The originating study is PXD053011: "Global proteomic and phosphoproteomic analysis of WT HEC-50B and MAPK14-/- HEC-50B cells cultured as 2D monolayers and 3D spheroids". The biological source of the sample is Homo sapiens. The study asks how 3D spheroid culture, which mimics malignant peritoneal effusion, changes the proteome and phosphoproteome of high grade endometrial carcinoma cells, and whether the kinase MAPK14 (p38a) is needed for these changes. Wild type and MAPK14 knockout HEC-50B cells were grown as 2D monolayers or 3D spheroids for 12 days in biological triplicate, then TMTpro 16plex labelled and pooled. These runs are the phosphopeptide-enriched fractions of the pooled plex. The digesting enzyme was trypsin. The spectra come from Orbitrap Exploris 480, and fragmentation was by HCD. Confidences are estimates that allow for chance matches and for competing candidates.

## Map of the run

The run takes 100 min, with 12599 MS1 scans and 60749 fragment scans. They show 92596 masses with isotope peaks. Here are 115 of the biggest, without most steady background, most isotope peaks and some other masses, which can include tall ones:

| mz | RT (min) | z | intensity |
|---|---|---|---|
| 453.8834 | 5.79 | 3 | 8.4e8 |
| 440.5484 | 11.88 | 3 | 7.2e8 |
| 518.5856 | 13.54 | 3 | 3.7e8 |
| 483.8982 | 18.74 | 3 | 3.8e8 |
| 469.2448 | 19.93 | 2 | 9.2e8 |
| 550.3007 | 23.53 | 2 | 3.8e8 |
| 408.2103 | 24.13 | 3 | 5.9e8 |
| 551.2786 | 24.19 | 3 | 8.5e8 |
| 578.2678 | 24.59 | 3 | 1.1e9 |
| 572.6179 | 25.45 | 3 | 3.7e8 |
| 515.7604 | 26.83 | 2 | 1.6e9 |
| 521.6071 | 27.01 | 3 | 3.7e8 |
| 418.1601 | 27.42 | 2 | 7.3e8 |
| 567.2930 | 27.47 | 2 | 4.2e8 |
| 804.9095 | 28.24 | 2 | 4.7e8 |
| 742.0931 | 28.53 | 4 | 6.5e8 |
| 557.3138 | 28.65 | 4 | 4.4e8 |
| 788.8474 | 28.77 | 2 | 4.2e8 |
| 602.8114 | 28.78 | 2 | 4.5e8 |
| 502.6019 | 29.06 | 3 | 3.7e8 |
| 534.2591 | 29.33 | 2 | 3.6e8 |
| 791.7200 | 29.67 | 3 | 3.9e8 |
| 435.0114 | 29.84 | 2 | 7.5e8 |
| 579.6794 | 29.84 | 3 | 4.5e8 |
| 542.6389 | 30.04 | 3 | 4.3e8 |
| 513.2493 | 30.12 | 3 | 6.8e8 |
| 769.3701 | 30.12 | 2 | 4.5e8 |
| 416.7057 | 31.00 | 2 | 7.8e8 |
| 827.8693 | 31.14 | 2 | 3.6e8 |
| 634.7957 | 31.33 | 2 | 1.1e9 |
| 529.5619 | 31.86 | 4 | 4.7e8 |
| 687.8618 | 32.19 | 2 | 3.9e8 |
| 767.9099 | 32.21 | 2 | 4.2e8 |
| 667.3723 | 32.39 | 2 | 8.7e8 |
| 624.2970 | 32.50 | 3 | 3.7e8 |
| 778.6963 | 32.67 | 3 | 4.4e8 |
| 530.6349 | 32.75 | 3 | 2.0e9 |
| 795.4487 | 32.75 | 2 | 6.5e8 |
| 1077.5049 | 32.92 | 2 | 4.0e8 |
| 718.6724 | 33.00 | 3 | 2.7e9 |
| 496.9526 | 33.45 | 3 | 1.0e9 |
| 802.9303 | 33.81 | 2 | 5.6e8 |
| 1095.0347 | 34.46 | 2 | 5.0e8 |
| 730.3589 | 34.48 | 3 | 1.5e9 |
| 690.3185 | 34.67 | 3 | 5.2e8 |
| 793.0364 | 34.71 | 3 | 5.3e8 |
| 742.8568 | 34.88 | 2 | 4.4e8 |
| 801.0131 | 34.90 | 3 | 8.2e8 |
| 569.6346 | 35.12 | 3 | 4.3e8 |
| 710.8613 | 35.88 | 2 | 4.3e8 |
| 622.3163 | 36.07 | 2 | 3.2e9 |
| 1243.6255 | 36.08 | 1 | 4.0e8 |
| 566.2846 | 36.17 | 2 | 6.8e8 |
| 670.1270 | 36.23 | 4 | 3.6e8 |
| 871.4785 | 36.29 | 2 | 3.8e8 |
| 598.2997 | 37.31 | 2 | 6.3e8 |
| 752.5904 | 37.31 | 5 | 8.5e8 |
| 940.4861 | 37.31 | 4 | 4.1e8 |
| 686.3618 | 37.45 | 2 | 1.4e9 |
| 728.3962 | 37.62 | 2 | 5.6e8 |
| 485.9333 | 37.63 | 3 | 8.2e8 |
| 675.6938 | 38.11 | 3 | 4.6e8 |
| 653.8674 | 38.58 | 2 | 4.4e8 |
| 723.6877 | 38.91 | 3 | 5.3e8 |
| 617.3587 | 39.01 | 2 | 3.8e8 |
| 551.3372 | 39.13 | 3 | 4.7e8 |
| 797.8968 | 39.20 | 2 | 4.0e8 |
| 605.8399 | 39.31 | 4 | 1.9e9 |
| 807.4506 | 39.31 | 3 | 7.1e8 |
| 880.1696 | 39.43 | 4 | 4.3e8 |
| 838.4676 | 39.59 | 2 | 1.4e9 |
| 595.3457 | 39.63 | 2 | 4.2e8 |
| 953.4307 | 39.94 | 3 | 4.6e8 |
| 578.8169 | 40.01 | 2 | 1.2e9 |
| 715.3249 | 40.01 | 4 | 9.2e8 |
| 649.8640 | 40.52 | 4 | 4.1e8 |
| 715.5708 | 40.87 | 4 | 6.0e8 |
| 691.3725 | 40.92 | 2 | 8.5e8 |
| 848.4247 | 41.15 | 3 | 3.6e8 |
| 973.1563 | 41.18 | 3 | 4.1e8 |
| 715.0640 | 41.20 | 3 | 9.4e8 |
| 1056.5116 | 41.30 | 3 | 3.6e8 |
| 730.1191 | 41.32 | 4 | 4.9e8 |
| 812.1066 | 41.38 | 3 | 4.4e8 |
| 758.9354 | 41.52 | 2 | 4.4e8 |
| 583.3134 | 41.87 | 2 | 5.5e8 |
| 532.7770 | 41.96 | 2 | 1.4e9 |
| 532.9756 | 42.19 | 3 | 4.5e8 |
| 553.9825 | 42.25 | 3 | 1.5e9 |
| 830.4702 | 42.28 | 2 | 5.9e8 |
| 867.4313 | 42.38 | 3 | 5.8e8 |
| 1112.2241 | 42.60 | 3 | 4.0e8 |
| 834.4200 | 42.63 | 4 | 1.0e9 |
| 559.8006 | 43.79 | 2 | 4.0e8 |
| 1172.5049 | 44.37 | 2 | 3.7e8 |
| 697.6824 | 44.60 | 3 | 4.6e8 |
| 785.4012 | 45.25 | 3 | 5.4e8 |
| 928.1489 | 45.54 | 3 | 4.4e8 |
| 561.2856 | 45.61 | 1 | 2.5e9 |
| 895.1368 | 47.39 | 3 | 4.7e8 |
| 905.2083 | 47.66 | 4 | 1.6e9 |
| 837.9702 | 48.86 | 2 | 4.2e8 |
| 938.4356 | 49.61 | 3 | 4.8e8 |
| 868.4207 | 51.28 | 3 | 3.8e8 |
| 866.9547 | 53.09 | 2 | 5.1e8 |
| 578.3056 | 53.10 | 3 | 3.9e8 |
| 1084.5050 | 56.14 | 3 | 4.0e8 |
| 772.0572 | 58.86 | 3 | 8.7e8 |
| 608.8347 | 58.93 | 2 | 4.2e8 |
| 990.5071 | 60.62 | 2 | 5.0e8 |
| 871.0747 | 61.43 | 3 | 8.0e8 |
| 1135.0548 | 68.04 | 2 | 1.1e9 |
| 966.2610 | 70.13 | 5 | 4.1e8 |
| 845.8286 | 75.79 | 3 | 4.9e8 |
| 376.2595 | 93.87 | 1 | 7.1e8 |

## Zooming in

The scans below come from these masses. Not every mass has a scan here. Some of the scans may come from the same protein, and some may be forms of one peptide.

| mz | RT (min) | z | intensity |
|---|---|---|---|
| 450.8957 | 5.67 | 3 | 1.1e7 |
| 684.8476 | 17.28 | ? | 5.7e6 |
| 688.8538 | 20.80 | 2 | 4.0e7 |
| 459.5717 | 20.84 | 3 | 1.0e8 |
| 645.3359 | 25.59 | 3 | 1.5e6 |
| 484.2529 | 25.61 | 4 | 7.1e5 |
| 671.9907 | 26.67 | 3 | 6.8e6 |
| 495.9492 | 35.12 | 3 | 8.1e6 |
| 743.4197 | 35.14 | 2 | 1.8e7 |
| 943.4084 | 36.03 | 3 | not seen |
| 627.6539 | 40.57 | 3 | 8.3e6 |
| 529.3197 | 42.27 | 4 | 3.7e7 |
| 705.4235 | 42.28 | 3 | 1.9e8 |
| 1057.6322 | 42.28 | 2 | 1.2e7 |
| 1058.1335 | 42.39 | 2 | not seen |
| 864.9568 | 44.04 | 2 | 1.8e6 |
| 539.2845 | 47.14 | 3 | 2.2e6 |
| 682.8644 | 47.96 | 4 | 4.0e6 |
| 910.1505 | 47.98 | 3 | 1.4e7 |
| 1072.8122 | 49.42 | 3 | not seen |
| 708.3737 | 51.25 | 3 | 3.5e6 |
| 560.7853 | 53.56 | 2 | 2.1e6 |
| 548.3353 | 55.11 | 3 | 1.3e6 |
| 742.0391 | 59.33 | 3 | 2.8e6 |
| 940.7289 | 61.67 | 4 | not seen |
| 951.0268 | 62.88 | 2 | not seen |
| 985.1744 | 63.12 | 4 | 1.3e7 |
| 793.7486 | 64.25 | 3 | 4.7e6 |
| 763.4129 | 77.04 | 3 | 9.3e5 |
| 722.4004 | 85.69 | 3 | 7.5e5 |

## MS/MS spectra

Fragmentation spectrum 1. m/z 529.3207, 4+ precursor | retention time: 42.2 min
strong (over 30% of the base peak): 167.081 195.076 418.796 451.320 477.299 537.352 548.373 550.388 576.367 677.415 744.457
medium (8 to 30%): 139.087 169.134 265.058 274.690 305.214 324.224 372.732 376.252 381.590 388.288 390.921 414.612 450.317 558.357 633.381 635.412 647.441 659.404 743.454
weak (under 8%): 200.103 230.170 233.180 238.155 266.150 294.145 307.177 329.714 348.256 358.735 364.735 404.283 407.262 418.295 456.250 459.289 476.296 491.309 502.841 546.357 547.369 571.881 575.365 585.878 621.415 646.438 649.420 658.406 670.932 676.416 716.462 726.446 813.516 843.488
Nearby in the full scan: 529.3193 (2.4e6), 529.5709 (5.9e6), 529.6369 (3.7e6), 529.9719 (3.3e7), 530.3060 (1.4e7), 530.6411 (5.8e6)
Top candidate: [TMTpro]-VK[TMTpro]PAS[Phospho]PVAQPK[TMTpro]
Match confidence: very high
Protein: RNA-binding protein 33 (RBM33, Q96EV2)
Peak assignments: 274.690 = y2²⁺, 305.214 = intact tag, 404.283 = b1, 418.796 = b2²⁺, 451.320 = y1, 502.841 = b4²⁺, 537.352 = b5-H3PO4²⁺, 548.373 = y2, 585.878 = b6-H3PO4²⁺, 635.412 = b7-H3PO4²⁺, 659.404 = y3-NH3, 670.932 = b8-H3PO4²⁺

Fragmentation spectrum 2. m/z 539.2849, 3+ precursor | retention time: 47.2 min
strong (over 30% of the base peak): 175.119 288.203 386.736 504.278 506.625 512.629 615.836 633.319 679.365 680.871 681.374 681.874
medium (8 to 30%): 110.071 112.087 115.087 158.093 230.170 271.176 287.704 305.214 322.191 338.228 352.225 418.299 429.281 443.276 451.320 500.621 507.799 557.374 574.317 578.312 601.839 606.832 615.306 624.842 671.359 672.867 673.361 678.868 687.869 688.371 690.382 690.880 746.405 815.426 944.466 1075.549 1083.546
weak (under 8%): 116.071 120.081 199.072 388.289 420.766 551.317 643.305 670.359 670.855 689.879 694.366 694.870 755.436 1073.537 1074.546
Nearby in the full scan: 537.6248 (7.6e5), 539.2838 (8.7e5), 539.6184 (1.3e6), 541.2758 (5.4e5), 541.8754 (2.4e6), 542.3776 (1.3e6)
Top candidate: [TMTpro]-IRES[Phospho]IESEIR
Match confidence: very high
Protein: Transitional endoplasmic reticulum ATPase (VCP, P55072)
Peak assignments: 112.087 = imm. R-NH3, 158.093 = y1-NH3, 175.119 = y1, 271.176 = y2-NH3, 287.704 = b2²⁺, 288.203 = y2, 305.214 = intact tag, 352.225 = b3²⁺, 386.736 = b4-H3PO4²⁺, 418.299 = b1, 443.276 = b5-H3PO4²⁺, 504.278 = y4, 506.625 = precursor-H3PO4³⁺, 507.799 = b6-H3PO4²⁺, 551.317 = b7-H3PO4²⁺, 557.374 = b2-NH3, 615.306 = y5-H2O, 615.836 = b8-H3PO4²⁺, 633.319 = y5, 746.405 = y6, 815.426 = y7-H3PO4, 944.466 = y8-H3PO4

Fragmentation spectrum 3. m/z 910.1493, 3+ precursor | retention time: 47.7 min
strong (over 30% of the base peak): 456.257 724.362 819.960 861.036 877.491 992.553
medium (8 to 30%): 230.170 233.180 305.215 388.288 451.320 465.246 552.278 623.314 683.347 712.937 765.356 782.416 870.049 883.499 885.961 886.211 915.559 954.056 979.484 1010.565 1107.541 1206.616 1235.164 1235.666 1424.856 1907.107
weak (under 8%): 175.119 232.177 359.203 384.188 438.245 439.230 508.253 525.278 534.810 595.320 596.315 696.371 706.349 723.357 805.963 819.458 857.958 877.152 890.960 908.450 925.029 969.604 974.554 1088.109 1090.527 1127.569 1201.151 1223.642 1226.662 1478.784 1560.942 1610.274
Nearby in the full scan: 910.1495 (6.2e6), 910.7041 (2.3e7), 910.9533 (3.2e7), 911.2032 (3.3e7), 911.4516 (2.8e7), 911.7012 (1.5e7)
Top candidate: [TMTpro]-C[Carbamidomethyl]SATPSAQVK[TMTpro]PIVSAS[Phospho]PPSR
Match confidence: very high
Protein: RNA-binding protein 33 (RBM33, Q96EV2)
Peak assignments: 175.119 = y1, 305.215 = intact tag, 359.203 = y3, 384.188 = int(PSAQ), 438.245 = y4-H2O, 439.230 = y4-NH3, 456.257 = y4, 465.246 = b1, 525.278 = y5-H3PO4, 552.278 = b2, 595.320 = a3, 596.315 = y6-H3PO4, 623.314 = b3, 683.347 = y7-H3PO4, 696.371 = a4, 706.349 = b4-H2O, 712.937 = y11-H3PO4²⁺, 724.362 = b4, 782.416 = y8-H3PO4, 819.960 = b10²⁺, 877.491 = precursor-H3PO4³⁺, 908.450 = b6, 915.559 = int(PSAQVK[TMTpro]), 925.029 = b12²⁺, 954.056 = y16-H3PO4²⁺, 974.554 = b13²⁺, 979.484 = b7, 992.553 = y10-H3PO4, 1088.109 = b16-H3PO4²⁺, 1090.527 = y10, 1107.541 = b8, 1206.616 = b9, 1424.856 = y11-H3PO4, 1907.107 = y16-H3PO4

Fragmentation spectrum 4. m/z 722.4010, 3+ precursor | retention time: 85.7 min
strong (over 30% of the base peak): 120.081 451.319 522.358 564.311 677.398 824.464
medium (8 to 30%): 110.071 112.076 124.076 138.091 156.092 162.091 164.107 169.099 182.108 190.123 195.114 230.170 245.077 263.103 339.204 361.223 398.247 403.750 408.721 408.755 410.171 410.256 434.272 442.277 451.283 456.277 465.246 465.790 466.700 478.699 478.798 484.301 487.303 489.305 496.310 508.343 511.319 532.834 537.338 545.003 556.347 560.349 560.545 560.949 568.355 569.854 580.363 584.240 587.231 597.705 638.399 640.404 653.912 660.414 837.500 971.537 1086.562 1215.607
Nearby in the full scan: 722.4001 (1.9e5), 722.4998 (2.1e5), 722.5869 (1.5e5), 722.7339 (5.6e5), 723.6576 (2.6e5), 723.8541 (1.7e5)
Top candidate: [TMTpro]-C[Carbamidomethyl]VLFFDELDSIAK[TMTpro]
Match confidence: very high
Protein: Transitional endoplasmic reticulum ATPase (VCP, P55072)
Peak assignments: 120.081 = imm. F, 245.077 = int(DE), 263.103 = int(FD), 410.171 = int(FFD), 451.319 = y1, 465.246 = b1, 522.358 = y2, 564.311 = b2, 677.398 = b3, 824.464 = b4, 837.500 = y5, 971.537 = b5, 1086.562 = b6, 1215.607 = b7

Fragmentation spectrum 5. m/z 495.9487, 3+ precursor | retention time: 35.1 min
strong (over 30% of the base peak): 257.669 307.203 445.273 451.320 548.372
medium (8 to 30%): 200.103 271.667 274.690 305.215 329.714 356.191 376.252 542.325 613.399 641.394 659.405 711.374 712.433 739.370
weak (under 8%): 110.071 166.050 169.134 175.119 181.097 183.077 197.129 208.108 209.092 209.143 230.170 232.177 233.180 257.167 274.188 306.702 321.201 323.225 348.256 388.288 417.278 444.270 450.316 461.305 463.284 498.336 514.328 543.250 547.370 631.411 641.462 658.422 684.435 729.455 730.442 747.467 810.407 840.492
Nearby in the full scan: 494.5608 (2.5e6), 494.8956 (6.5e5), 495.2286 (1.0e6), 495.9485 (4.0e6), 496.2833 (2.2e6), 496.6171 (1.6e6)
Against scan 1, this peptide measures about 628.43 Da lighter. Recurring here: that scan's y1, y2 and y2²⁺.
Top candidate: [TMTpro]-AS[Phospho]PVAQPK[TMTpro]
Match confidence: very high
Protein: RNA-binding protein 33 (RBM33, Q96EV2)
Peak assignments: 169.134 = int(PV-CO), 197.129 = int(PV), 200.103 = int(AQ), 274.690 = y2²⁺, 305.215 = intact tag, 348.256 = a1, 376.252 = b1, 445.273 = b2-H3PO4, 451.320 = y1, 542.325 = b3-H3PO4, 543.250 = b2, 548.372 = y2, 641.394 = b4-H3PO4, 658.422 = y3-H2O, 659.405 = y3-NH3, 711.374 = a4, 712.433 = b5-H3PO4, 729.455 = y4-H2O, 730.442 = y4-NH3, 739.370 = b4, 747.467 = y4, 810.407 = b5, 840.492 = b6-H3PO4

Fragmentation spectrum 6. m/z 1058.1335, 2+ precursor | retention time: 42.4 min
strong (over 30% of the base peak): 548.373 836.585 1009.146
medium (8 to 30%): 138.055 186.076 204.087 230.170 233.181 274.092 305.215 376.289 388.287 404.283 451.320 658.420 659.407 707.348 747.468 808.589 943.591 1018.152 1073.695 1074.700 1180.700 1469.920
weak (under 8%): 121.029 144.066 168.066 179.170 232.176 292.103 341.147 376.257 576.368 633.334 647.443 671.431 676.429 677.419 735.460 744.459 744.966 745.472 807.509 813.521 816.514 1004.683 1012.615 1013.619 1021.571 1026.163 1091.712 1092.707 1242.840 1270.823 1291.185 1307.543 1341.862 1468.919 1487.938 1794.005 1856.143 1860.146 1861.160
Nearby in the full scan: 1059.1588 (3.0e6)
Top candidate: [TMTpro]-VK[TMTpro]PAS[Phospho]PVAQPK[TMTpro] selected as M+1
Match confidence: very high
Protein: RNA-binding protein 33 (RBM33, Q96EV2)
Peak assignments: 305.215 = intact tag, 376.289 = a1, 404.283 = b1, 451.320 = y1, 548.373 = y2, 658.420 = y3-H2O, 659.407 = y3-NH3, 676.429 = y3, 747.468 = y4, 808.589 = a2, 836.585 = b2, 943.591 = y6, 1004.683 = b4, 1012.615 = y7-H3PO4, 1013.619 = y7-H3PO4 13C, 1073.695 = b5-H3PO4, 1074.700 = b5-H3PO4 13C, 1180.700 = y9-H3PO4, 1468.919 = b9-H3PO4, 1469.920 = b9-H3PO4 13C

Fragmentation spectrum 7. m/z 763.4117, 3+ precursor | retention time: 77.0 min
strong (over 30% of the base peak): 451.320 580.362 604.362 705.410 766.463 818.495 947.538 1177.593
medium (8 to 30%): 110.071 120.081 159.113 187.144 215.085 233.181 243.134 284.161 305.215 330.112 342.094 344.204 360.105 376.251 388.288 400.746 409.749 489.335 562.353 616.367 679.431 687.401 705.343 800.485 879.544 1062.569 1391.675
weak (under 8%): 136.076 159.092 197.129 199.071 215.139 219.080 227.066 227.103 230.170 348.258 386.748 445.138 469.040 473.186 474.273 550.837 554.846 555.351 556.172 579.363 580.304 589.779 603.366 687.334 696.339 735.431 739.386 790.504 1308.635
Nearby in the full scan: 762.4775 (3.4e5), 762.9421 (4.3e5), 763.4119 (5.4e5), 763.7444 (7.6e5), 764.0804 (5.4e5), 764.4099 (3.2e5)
Top candidate: [TMTpro]-ALDTLEDDMTISVEK[TMTpro]
Match confidence: very high
Protein: Squalene synthase (FDFT1, P37268)
Peak assignments: 187.144 = int(TL-CO), 197.129 = int(TL-H2O), 215.139 = int(TL), 243.134 = int(LE), 305.215 = intact tag, 342.094 = int(EDD-H2O), 348.258 = a1, 360.105 = int(EDD), 376.251 = b1, 451.320 = y1, 473.186 = int(LEDD), 489.335 = b2, 562.353 = y2-H2O, 580.362 = y2, 604.362 = b3, 679.431 = y3, 687.401 = b4-H2O, 705.410 = b4, 766.463 = y4, 790.504 = a5, 800.485 = b5-H2O, 818.495 = b5, 879.544 = y5, 947.538 = b6, 1062.569 = b7, 1177.593 = b8, 1308.635 = b9, 1391.675 = b10-H2O

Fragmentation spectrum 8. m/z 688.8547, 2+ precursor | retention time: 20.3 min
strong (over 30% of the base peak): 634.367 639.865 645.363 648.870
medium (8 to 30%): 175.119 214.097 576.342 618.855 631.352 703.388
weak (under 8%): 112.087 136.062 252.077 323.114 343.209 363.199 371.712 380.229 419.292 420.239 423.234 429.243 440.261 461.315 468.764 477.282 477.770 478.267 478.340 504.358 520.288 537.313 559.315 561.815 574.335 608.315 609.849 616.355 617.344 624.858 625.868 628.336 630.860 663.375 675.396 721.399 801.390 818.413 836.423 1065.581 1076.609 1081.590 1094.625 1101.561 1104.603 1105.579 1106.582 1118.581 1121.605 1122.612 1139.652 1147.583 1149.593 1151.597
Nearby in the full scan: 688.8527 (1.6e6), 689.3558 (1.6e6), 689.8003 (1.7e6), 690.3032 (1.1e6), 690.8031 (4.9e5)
Top candidate: [TMTpro]-RDS[Phospho]PPPPAR
Match confidence: very high
Protein: Serine/threonine-protein kinase PAK 4 (PAK4, O96013)
Peak assignments: 112.087 = imm. R-NH3, 175.119 = y1, 343.209 = y3, 363.199 = int(PPPA), 371.712 = b4-H3PO4²⁺, 420.239 = b5-H3PO4²⁺, 423.234 = y4-NH3, 440.261 = y4, 461.315 = b1, 468.764 = b6-H3PO4²⁺, 520.288 = y5-NH3, 537.313 = y5, 559.315 = b2-NH3, 576.342 = b2, 617.344 = y6-NH3, 634.367 = y6, 639.865 = precursor-H3PO4²⁺, 645.363 = b3-H3PO4, 703.388 = y7-H3PO4, 818.413 = y8-H3PO4, 1104.603 = b8-H3PO4

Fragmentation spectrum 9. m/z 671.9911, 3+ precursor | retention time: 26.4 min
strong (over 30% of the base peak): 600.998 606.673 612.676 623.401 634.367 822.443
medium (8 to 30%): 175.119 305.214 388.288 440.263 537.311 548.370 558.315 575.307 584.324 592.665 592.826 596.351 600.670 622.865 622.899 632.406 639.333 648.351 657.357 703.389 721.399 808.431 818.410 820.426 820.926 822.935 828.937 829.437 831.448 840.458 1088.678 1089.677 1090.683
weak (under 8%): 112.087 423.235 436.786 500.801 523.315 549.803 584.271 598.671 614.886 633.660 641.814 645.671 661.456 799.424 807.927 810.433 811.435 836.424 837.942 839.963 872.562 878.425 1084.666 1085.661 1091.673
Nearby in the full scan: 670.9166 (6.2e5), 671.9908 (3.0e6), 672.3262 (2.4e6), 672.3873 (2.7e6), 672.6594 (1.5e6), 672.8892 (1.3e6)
Compared with scan 8, the neutral mass is about 637.26 Da heavier. Recurring here: that scan's y1, y4, y5 and y6.
Top candidate: [TMTpro]-S[Phospho]NSLRRDS[Phospho]PPPPAR
Match confidence: moderate
Runners-up: [TMTpro]-SNS[Phospho]LRRDS[Phospho]PPPPAR (very low)
Protein: Serine/threonine-protein kinase PAK 4 (PAK4, O96013)
Peak assignments for the leading candidate: 112.087 = imm. R-NH3, 175.119 = y1, 305.214 = intact tag, 423.235 = y4-NH3, 440.263 = y4, 500.801 = b6-H3PO4²⁺, 537.311 = y5, 558.315 = b7-H3PO4²⁺, 575.307 = b3-H3PO4, 634.367 = y6, 639.333 = precursor-H3PO4³⁺, 641.814 = b8-H3PO4²⁺, 703.389 = y7-H3PO4, 818.410 = y8-H3PO4

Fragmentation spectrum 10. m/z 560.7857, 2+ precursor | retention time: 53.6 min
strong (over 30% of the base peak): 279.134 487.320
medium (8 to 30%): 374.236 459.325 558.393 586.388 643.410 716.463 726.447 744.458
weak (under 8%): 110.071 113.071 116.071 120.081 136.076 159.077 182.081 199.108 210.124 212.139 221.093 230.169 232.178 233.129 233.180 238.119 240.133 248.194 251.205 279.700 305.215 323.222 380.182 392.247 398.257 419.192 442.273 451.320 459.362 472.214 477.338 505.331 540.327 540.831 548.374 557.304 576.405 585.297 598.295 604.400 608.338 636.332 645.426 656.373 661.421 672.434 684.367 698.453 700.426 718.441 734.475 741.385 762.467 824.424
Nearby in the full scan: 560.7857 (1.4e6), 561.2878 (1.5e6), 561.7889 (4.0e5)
Top candidate: [TMTpro]-S[Phospho]LVGTPY
Match confidence: very high
Protein: Serine/threonine-protein kinase PAK 4 (PAK4, O96013) (or a close relative)
Peak assignments: 136.076 = imm. Y, 159.077 = int(GT), 182.081 = y1, 199.108 = int(TP), 279.134 = y2, 305.215 = intact tag, 380.182 = y3, 419.192 = y4-H2O, 472.214 = b1, 487.320 = b2-H3PO4, 557.304 = a2, 585.297 = b2, 586.388 = b3-H3PO4, 643.410 = b4-H3PO4, 656.373 = a3, 684.367 = b3, 741.385 = b4, 744.458 = b5-H3PO4, 824.424 = b5-H2O

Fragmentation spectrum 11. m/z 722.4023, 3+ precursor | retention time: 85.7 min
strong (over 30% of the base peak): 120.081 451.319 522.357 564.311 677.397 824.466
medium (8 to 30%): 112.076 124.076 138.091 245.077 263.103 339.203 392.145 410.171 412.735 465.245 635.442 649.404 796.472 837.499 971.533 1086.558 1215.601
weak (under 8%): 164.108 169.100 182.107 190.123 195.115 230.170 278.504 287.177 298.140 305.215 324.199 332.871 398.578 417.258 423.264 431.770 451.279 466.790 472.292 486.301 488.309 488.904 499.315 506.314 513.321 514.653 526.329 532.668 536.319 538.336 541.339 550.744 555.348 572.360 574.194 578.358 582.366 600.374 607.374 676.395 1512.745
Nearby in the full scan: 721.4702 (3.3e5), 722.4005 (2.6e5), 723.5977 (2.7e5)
Same precursor as scan 4 and at about the same time. The peaks in common include scan 4's b3, b4, b5, b6, b7, y1, y2 and y5.
Top candidate: [TMTpro]-C[Carbamidomethyl]VLFFDELDSIAK[TMTpro]
Match confidence: very high
Protein: Transitional endoplasmic reticulum ATPase (VCP, P55072)
Peak assignments: 120.081 = imm. F, 245.077 = int(DE), 263.103 = int(FD), 305.215 = intact tag, 392.145 = int(FDE), 410.171 = int(FFD), 451.319 = y1, 465.245 = b1, 466.790 = y6-H2O²⁺, 522.357 = y2, 536.319 = a2, 564.311 = b2, 635.442 = y3, 649.404 = a3, 677.397 = b3, 796.472 = a4, 824.466 = b4, 837.499 = y5, 971.533 = b5, 1086.558 = b6, 1215.601 = b7, 1512.745 = b10-H2O

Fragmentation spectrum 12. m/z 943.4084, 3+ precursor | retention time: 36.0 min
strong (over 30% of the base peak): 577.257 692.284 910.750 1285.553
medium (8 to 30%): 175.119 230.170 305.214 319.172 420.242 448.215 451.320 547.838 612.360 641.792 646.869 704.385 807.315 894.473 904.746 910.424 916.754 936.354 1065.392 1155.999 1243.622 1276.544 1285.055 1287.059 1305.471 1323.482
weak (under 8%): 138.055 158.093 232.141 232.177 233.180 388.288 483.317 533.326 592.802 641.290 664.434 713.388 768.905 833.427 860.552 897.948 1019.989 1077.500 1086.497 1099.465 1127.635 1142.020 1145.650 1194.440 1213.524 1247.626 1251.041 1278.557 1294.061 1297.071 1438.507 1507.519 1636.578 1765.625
Top candidate: [TMTpro]-DIK[TMTpro]EES[Phospho]DEEEEDDEESGR
Match confidence: very high
Protein: RNA-binding protein 33 (RBM33, Q96EV2)
Peak assignments: 158.093 = y1-NH3, 175.119 = y1, 232.141 = y2, 305.214 = intact tag, 319.172 = y3, 420.242 = b1, 448.215 = y4, 483.317 = b3²⁺, 533.326 = b2, 547.838 = b4²⁺, 577.257 = y5, 612.360 = b5²⁺, 646.869 = b6-H3PO4²⁺, 692.284 = y6, 704.385 = b7-H3PO4²⁺, 768.905 = b8-H3PO4²⁺, 807.315 = y7, 833.427 = b9-H3PO4²⁺, 897.948 = b10-H3PO4²⁺, 910.750 = precursor-H3PO4³⁺, 936.354 = y8, 1019.989 = b12-H3PO4²⁺, 1065.392 = y9, 1077.500 = b13-H3PO4²⁺, 1099.465 = y16-H3PO4²⁺, 1142.020 = b14-H3PO4²⁺, 1155.999 = y17-H3PO4²⁺, 1194.440 = y10, 1278.557 = b17-H3PO4²⁺, 1305.471 = y11-H2O, 1323.482 = y11, 1438.507 = y12, 1507.519 = y13-H3PO4, 1636.578 = y14-H3PO4, 1765.625 = y15-H3PO4

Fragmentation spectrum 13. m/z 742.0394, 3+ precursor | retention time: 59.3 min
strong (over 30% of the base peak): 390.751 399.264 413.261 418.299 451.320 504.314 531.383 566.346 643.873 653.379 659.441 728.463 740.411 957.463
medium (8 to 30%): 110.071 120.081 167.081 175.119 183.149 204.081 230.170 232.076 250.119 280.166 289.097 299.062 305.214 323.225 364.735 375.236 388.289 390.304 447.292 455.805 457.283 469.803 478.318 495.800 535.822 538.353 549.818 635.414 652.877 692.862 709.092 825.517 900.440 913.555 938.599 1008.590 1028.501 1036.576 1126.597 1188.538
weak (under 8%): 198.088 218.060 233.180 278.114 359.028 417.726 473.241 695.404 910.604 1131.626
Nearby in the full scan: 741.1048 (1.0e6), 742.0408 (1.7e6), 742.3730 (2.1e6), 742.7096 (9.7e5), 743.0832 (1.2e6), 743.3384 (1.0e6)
Top candidate: [TMTpro]-LLQS[Phospho]PLC[Carbamidomethyl]AGC[Carbamidomethyl]SSDK[TMTpro]
Match confidence: very high
Protein: Anaphase-promoting complex subunit 2 (ANAPC2, Q9UJX6)
Peak assignments: 204.081 = int(C[Carbamidomethyl]A-CO), 218.060 = int(GC[Carbamidomethyl]), 232.076 = int(C[Carbamidomethyl]A), 289.097 = int(C[Carbamidomethyl]AG), 305.214 = intact tag, 390.304 = a1, 418.299 = b1, 451.320 = y1, 531.383 = b2, 566.346 = y2, 653.379 = y3, 659.441 = b3, 728.463 = b4-H3PO4, 740.411 = y4, 825.517 = b5-H3PO4, 900.440 = y5, 938.599 = b6-H3PO4, 957.463 = y6, 1028.501 = y7, 1036.576 = b6, 1188.538 = y8

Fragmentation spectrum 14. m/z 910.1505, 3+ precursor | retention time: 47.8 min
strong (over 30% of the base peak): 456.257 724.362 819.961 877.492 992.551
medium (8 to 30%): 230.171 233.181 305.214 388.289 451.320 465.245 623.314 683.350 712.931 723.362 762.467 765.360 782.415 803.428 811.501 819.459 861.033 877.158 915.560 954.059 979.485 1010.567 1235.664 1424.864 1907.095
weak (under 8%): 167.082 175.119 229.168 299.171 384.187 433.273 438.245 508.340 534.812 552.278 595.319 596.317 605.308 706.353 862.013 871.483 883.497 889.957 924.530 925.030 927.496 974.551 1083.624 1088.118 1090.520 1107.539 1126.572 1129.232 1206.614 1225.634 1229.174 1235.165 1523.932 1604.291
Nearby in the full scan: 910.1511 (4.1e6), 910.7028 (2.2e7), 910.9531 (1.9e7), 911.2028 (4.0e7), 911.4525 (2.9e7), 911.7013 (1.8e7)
Same precursor as scan 3 and at about the same time. Recurring here: that scan's b7, b8, b9, b10²⁺, b12²⁺, y1, y4 and y10.
Top candidate: [TMTpro]-C[Carbamidomethyl]SATPSAQVK[TMTpro]PIVSAS[Phospho]PPSR
Match confidence: very high
Protein: RNA-binding protein 33 (RBM33, Q96EV2)
Peak assignments: 175.119 = y1, 299.171 = int(AQV), 305.214 = intact tag, 384.187 = int(PSAQ), 438.245 = y4-H2O, 456.257 = y4, 465.245 = b1, 552.278 = b2, 595.319 = a3, 596.317 = y6-H3PO4, 605.308 = b3-H2O, 623.314 = b3, 683.350 = y7-H3PO4, 706.353 = b4-H2O, 712.931 = y11-H3PO4²⁺, 724.362 = b4, 762.467 = y12-H3PO4²⁺, 782.415 = y8-H3PO4, 819.961 = b10²⁺, 862.013 = y14-H3PO4²⁺, 877.492 = precursor-H3PO4³⁺, 915.560 = int(PSAQVK[TMTpro]), 925.030 = b12²⁺, 954.059 = y16-H3PO4²⁺, 979.485 = b7, 992.551 = y10-H3PO4, 1083.624 = y19-H3PO4²⁺, 1088.118 = b16-H3PO4²⁺, 1090.520 = y10, 1107.539 = b8, 1206.614 = b9, 1225.634 = b18-NH3²⁺, 1424.864 = y11-H3PO4, 1523.932 = y12-H3PO4, 1907.095 = y16-H3PO4

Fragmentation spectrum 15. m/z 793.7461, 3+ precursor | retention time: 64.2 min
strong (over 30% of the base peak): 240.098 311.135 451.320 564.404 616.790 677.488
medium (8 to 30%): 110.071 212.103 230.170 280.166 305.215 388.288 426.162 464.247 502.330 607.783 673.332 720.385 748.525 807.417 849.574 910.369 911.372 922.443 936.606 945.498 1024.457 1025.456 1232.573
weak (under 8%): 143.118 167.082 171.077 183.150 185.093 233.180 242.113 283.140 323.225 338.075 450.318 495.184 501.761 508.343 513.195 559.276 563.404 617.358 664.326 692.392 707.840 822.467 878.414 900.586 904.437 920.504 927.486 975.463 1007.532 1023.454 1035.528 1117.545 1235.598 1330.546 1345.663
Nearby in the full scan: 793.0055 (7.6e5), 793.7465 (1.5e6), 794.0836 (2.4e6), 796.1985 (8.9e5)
Top candidate: [Acetyl]-AS[Phospho]GADSK[TMTpro]GDDLSTAILK[TMTpro]
Match confidence: very high
Protein: Transitional endoplasmic reticulum ATPase (VCP, P55072)
Peak assignments: 240.098 = b3-H3PO4, 305.215 = intact tag, 311.135 = b4-H3PO4, 338.075 = b3, 426.162 = b5-H3PO4, 451.320 = y1, 501.761 = b8-H3PO4²⁺, 513.195 = b6-H3PO4, 559.276 = b9-H3PO4²⁺, 564.404 = y2, 616.790 = b10-H3PO4²⁺, 673.332 = b11-H3PO4²⁺, 677.488 = y3, 692.392 = int(DSK[TMTpro]G), 720.385 = int(K[TMTpro]GDD), 748.525 = y4, 849.574 = y5, 936.606 = y6, 945.498 = b7-H3PO4, 1025.456 = b7-H2O, 1117.545 = b9-H3PO4, 1232.573 = b10-H3PO4, 1330.546 = b10, 1345.663 = b11-H3PO4

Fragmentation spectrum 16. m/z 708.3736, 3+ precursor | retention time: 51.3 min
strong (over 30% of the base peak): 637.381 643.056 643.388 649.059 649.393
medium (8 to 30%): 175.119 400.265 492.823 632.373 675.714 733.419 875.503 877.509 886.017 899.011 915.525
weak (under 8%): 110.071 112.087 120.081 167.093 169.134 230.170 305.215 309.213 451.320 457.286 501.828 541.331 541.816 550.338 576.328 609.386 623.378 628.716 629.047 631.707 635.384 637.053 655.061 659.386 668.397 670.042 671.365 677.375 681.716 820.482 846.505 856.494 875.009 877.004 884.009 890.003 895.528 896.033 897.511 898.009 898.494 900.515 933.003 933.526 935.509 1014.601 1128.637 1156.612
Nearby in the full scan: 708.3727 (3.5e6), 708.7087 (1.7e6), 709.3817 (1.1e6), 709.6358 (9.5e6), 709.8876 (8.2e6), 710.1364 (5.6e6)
Top candidate: [TMTpro]-RRLS[Phospho]NVS[Phospho]LTGVSTIR
Match confidence: high
Runners-up: [TMTpro]-RRLS[Phospho]NVSLT[Phospho]GVSTIR (very low)
Protein: Serine/threonine-protein kinase D1 (PRKD1, Q15139)
Peak assignments for the leading candidate: 112.087 = imm. R-NH3, 175.119 = y1, 305.215 = intact tag, 309.213 = b2²⁺, 400.265 = b4-H3PO4²⁺, 457.286 = b5-H3PO4²⁺, 632.373 = y6, 675.714 = precursor-H3PO4³⁺, 733.419 = y7, 846.505 = y8, 915.525 = y9-H3PO4, 1014.601 = y10-H3PO4, 1128.637 = y11-H3PO4

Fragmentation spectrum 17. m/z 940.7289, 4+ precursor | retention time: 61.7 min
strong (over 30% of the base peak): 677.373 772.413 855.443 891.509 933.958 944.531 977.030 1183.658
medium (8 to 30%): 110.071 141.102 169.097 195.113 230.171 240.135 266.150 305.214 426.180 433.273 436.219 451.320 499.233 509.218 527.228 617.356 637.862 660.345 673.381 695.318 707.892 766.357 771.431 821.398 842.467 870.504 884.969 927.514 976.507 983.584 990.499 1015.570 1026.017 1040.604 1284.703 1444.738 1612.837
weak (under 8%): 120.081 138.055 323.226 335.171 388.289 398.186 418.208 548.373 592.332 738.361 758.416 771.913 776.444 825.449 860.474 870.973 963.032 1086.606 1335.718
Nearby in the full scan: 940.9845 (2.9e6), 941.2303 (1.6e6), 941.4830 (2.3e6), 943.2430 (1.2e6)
Top candidate: [TMTpro]-GAPSPGVLGPHAS[Phospho]EPQLAPPAC[Carbamidomethyl]TPAAPAVPGPPGPR
Match confidence: very high
Protein: Serine/threonine-protein kinase PAK 4 (PAK4, O96013)
Peak assignments: 110.071 = imm. H, 141.102 = int(AP-CO), 169.097 = int(AP), 195.113 = int(PP), 240.135 = int(PAA), 266.150 = int(APP), 305.214 = intact tag, 426.180 = int(PPAC[Carbamidomethyl]), 433.273 = b2, 527.228 = int(PPAC[Carbamidomethyl]T), 592.332 = y13²⁺, 617.356 = b4, 637.862 = b11²⁺, 660.345 = y7-NH3, 673.381 = b12²⁺, 677.373 = y7, 707.892 = b13-H3PO4²⁺, 771.431 = b6, 772.413 = b14-H3PO4²⁺, 776.444 = y8, 821.398 = b14²⁺, 855.443 = y18²⁺, 870.504 = b7, 884.969 = b16-H3PO4²⁺, 933.958 = b16²⁺, 944.531 = y10, 977.030 = b18-H3PO4²⁺, 983.584 = b8, 990.499 = b17²⁺, 1015.570 = y11, 1026.017 = b18²⁺, 1040.604 = b9, 1086.606 = y12, 1183.658 = y13, 1284.703 = y14, 1444.738 = y15, 1612.837 = y17

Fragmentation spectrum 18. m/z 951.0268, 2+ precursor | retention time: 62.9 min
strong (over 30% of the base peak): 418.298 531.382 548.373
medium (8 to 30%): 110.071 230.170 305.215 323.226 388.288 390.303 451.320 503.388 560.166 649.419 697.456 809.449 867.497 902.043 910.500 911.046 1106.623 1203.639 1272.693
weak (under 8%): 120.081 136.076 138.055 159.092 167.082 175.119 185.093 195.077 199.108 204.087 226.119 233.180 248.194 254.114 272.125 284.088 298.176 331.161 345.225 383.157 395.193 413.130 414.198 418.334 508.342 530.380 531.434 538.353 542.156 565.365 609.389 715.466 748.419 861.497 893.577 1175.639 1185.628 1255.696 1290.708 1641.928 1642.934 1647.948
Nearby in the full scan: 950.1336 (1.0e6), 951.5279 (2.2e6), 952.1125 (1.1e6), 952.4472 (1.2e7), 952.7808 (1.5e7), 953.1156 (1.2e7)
Top candidate: [TMTpro]-LLPS[Phospho]PVTC[Carbamidomethyl]TPK[TMTpro]
Match confidence: very high
Protein: Zinc finger protein 692 (ZNF692, Q9BU19)
Peak assignments: 199.108 = int(TP), 298.176 = int(PVT), 305.215 = intact tag, 390.303 = a1, 418.298 = b1, 451.320 = y1, 503.388 = a2, 531.382 = b2, 548.373 = y2, 649.419 = y3, 697.456 = b4-H3PO4, 809.449 = y4, 893.577 = b6-H3PO4, 902.043 = precursor-H3PO4²⁺, 910.500 = y5, 1106.623 = y7, 1175.639 = y8-H3PO4, 1255.696 = b9-H3PO4, 1272.693 = y9-H3PO4

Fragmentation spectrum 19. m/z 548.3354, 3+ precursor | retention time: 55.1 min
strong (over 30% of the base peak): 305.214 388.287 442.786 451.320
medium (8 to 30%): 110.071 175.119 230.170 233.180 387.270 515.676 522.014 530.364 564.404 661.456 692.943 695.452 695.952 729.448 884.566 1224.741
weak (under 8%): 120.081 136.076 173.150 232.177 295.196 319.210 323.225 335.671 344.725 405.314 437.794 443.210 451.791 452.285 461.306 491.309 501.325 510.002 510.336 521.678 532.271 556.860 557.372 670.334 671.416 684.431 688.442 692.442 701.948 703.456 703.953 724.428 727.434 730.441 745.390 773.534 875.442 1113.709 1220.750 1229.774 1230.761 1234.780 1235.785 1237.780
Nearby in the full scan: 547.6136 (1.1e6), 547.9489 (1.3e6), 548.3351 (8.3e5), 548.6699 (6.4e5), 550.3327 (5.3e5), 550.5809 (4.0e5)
Top candidate: [TMTpro]-RINLT[Phospho]PLK[TMTpro]
Match confidence: very high
Protein: Chromatin assembly factor 1 subunit B (CHAF1B, Q13112)
Peak assignments: 305.214 = intact tag, 344.725 = b3²⁺, 442.786 = b5-H3PO4²⁺, 451.320 = y1, 491.309 = b6-H3PO4²⁺, 515.676 = precursor-H3PO4³⁺, 557.372 = b2-NH3, 564.404 = y2, 661.456 = y3, 671.416 = b3-NH3, 688.442 = b3, 884.566 = b5-H3PO4

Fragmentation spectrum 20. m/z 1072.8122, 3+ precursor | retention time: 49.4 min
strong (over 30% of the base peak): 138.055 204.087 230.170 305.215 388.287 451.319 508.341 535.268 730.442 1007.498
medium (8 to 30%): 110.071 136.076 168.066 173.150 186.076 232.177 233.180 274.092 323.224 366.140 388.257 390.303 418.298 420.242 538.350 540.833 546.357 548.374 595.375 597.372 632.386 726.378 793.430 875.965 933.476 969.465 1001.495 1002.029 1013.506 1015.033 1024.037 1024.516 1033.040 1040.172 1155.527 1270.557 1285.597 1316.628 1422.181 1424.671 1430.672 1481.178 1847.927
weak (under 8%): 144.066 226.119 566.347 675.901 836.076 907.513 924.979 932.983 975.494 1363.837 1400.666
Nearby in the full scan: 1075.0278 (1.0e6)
Top candidate: unidentified

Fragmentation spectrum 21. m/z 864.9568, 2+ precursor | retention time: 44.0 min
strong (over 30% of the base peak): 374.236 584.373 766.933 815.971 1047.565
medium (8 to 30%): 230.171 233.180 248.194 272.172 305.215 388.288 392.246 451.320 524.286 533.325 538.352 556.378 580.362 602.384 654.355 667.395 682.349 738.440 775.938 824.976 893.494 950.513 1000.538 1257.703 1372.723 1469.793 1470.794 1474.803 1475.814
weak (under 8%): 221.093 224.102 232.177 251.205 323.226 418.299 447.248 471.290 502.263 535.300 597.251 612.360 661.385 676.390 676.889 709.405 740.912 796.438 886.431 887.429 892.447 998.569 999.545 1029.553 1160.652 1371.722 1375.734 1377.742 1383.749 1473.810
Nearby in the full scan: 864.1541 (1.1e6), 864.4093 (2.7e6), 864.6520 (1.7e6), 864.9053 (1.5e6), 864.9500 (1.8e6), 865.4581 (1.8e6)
Top candidate: [TMTpro]-S[Phospho]PLPGPSEEK[TMTpro]
Match confidence: very high
Protein: Chromatin assembly factor 1 subunit B (CHAF1B, Q13112)
Peak assignments: 305.215 = intact tag, 447.248 = y5²⁺, 451.320 = y1, 471.290 = b2-H3PO4, 524.286 = y7²⁺, 580.362 = y2, 584.373 = b3-H3PO4, 597.251 = int(PGPSEE), 654.355 = a3, 682.349 = b3, 709.405 = y3, 738.440 = b5-H3PO4, 796.438 = y4, 815.971 = precursor-H3PO4²⁺, 893.494 = y5, 950.513 = y6, 1029.553 = y7-H2O, 1047.565 = y7, 1160.652 = y8, 1257.703 = y9

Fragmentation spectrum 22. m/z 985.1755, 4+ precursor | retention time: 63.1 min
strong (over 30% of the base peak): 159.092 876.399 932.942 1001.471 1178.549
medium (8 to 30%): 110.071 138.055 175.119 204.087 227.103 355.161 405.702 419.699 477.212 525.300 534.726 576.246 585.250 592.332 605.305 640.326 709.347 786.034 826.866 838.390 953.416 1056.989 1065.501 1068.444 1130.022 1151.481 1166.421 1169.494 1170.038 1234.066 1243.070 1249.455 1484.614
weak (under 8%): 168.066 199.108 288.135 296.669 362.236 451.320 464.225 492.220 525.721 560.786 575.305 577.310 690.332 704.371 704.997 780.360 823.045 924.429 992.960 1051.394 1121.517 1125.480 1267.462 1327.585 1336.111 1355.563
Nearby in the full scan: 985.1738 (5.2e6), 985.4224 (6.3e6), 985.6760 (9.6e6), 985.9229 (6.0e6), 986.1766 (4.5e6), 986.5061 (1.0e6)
Top candidate: [TMTpro]-GYDS[Phospho]EDDTWEPEQHLVNC[Carbamidomethyl]EEYIHDFNRR
Match confidence: very high
Protein: Chromodomain Y-like protein (CDYL, Q9Y232)
Peak assignments: 110.071 = imm. H, 159.092 = imm. W, 175.119 = y1, 199.108 = int(EP-CO), 227.103 = int(EP), 288.135 = int(TW), 296.669 = y4²⁺, 355.161 = int(PEQ), 362.236 = b1, 492.220 = int(PEQH), 525.300 = b2, 560.786 = y8²⁺, 575.305 = y4-NH3, 592.332 = y4, 605.305 = int(PEQHL), 640.326 = b3, 690.332 = y5-NH3, 704.371 = int(PEQHLV), 709.347 = b4-H3PO4, 786.034 = y18³⁺, 826.866 = y12²⁺, 838.390 = b5-H3PO4, 876.399 = y13²⁺, 924.429 = y14-NH3²⁺, 932.942 = y14²⁺, 953.416 = b6-H3PO4, 992.960 = y15-NH3²⁺, 1001.471 = y15²⁺, 1051.394 = b6, 1056.989 = y16-NH3²⁺, 1065.501 = y16²⁺, 1068.444 = b7-H3PO4, 1121.517 = y17-NH3²⁺, 1130.022 = y17²⁺, 1166.421 = b7, 1169.494 = b8-H3PO4, 1170.038 = y18-NH3²⁺, 1178.549 = y18²⁺, 1234.066 = y19-H2O²⁺, 1243.070 = y19²⁺, 1249.455 = b8-H2O, 1267.462 = b8, 1327.585 = y20-NH3²⁺, 1336.111 = y20²⁺, 1355.563 = b9-H3PO4, 1484.614 = b10-H3PO4

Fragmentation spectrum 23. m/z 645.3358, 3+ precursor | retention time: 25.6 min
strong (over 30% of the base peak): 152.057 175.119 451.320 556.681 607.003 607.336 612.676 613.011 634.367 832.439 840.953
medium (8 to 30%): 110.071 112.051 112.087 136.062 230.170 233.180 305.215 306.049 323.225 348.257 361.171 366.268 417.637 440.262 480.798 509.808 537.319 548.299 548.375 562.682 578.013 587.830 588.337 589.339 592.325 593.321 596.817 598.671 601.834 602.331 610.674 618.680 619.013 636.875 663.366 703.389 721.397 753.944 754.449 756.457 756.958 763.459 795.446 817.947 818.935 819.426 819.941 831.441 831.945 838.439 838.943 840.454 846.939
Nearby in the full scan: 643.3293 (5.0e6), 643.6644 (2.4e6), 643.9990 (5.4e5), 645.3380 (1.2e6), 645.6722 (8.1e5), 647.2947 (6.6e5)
Compared with scan 8, the neutral mass is about 557.29 Da heavier. Shared peaks include that scan's y1, y4, y5 and y6.
Top candidate: [TMTpro]-SNSLRRDS[Phospho]PPPPAR
Match confidence: high
Protein: Serine/threonine-protein kinase PAK 4 (PAK4, O96013)
Peak assignments: 112.087 = imm. R-NH3, 175.119 = y1, 305.215 = intact tag, 440.262 = y4, 509.808 = b6²⁺, 537.319 = y5, 593.321 = b3, 601.834 = b8-H3PO4²⁺, 612.676 = precursor-H3PO4³⁺, 634.367 = y6, 703.389 = y7-H3PO4

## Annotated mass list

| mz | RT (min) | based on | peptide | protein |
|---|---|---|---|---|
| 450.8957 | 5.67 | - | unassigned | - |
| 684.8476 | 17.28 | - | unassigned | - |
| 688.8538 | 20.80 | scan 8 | [TMTpro]-RDS[Phospho]PPPPAR | PAK4 |
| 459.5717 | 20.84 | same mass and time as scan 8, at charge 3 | [TMTpro]-RDS[Phospho]PPPPAR | PAK4 |
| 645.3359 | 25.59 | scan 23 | [TMTpro]-SNSLRRDS[Phospho]PPPPAR | PAK4 |
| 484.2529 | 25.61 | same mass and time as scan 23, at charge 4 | [TMTpro]-SNSLRRDS[Phospho]PPPPAR | PAK4 |
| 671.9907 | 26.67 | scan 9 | [TMTpro]-S[Phospho]NSLRRDS[Phospho]PPPPAR (site uncertain) | PAK4 |
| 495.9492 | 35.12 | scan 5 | [TMTpro]-AS[Phospho]PVAQPK[TMTpro] | RBM33 |
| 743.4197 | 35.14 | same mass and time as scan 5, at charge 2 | [TMTpro]-AS[Phospho]PVAQPK[TMTpro] | RBM33 |
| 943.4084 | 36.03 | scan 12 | [TMTpro]-DIK[TMTpro]EES[Phospho]DEEEEDDEESGR | RBM33 |
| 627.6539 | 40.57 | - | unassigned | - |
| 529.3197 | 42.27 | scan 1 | [TMTpro]-VK[TMTpro]PAS[Phospho]PVAQPK[TMTpro] | RBM33 |
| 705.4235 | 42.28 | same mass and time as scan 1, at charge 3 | [TMTpro]-VK[TMTpro]PAS[Phospho]PVAQPK[TMTpro] | RBM33 |
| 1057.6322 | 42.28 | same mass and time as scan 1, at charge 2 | [TMTpro]-VK[TMTpro]PAS[Phospho]PVAQPK[TMTpro] | RBM33 |
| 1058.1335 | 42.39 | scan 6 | [TMTpro]-VK[TMTpro]PAS[Phospho]PVAQPK[TMTpro] selected as M+1 | RBM33 |
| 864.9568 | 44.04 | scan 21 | [TMTpro]-S[Phospho]PLPGPSEEK[TMTpro] | CHAF1B |
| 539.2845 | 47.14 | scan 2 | [TMTpro]-IRES[Phospho]IESEIR | VCP |
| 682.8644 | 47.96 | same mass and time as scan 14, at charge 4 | [TMTpro]-C[Carbamidomethyl]SATPSAQVK[TMTpro]PIVSAS[Phospho]PPSR | RBM33 |
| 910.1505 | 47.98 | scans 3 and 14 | [TMTpro]-C[Carbamidomethyl]SATPSAQVK[TMTpro]PIVSAS[Phospho]PPSR | RBM33 |
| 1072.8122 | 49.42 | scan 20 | unassigned | - |
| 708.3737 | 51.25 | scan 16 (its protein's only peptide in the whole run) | [TMTpro]-RRLS[Phospho]NVS[Phospho]LTGVSTIR (site uncertain) | PRKD1 (rests on one peptide) |
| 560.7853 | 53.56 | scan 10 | [TMTpro]-S[Phospho]LVGTPY | PAK4 (or a close relative) |
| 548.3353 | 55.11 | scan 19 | [TMTpro]-RINLT[Phospho]PLK[TMTpro] | CHAF1B |
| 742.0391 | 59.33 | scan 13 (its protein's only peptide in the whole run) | [TMTpro]-LLQS[Phospho]PLC[Carbamidomethyl]AGC[Carbamidomethyl]SSDK[TMTpro] | ANAPC2 (rests on one peptide) |
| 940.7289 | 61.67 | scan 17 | [TMTpro]-GAPSPGVLGPHAS[Phospho]EPQLAPPAC[Carbamidomethyl]TPAAPAVPGPPGPR | PAK4 |
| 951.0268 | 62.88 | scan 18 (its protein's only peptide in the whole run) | [TMTpro]-LLPS[Phospho]PVTC[Carbamidomethyl]TPK[TMTpro] | ZNF692 (rests on one peptide) |
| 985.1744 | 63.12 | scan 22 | [TMTpro]-GYDS[Phospho]EDDTWEPEQHLVNC[Carbamidomethyl]EEYIHDFNRR | CDYL |
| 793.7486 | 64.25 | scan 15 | [Acetyl]-AS[Phospho]GADSK[TMTpro]GDDLSTAILK[TMTpro] | VCP |
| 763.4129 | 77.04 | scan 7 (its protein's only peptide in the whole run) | [TMTpro]-ALDTLEDDMTISVEK[TMTpro] | FDFT1 (rests on one peptide) |
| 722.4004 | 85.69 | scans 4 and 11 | [TMTpro]-C[Carbamidomethyl]VLFFDELDSIAK[TMTpro] | VCP |

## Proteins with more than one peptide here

- Scans 1, 3, 5, 6, 12 and 14: 4 peptides of RNA-binding protein 33 (RBM33, Q96EV2). These scans cover residues 200-217, 726-745 and 761-771 of its 1170 residues.
- Scans 2, 4, 11 and 15: 3 peptides of Transitional endoplasmic reticulum ATPase (VCP, P55072). These scans cover residues 2-18, 572-584 and 699-708 of its 806 residues.
- Scans 8, 9, 10, 17 and 23: 4 peptides of Serine/threonine-protein kinase PAK 4 (PAK4, O96013). These scans cover residues 97-110, 255-290 and 474-480 of its 591 residues. 1 of the peptides could also come from a close relative.
- Scans 19 and 21: 2 peptides of Chromatin assembly factor 1 subunit B (CHAF1B, Q13112). These scans cover residues 458-467 and 499-506 of its 559 residues.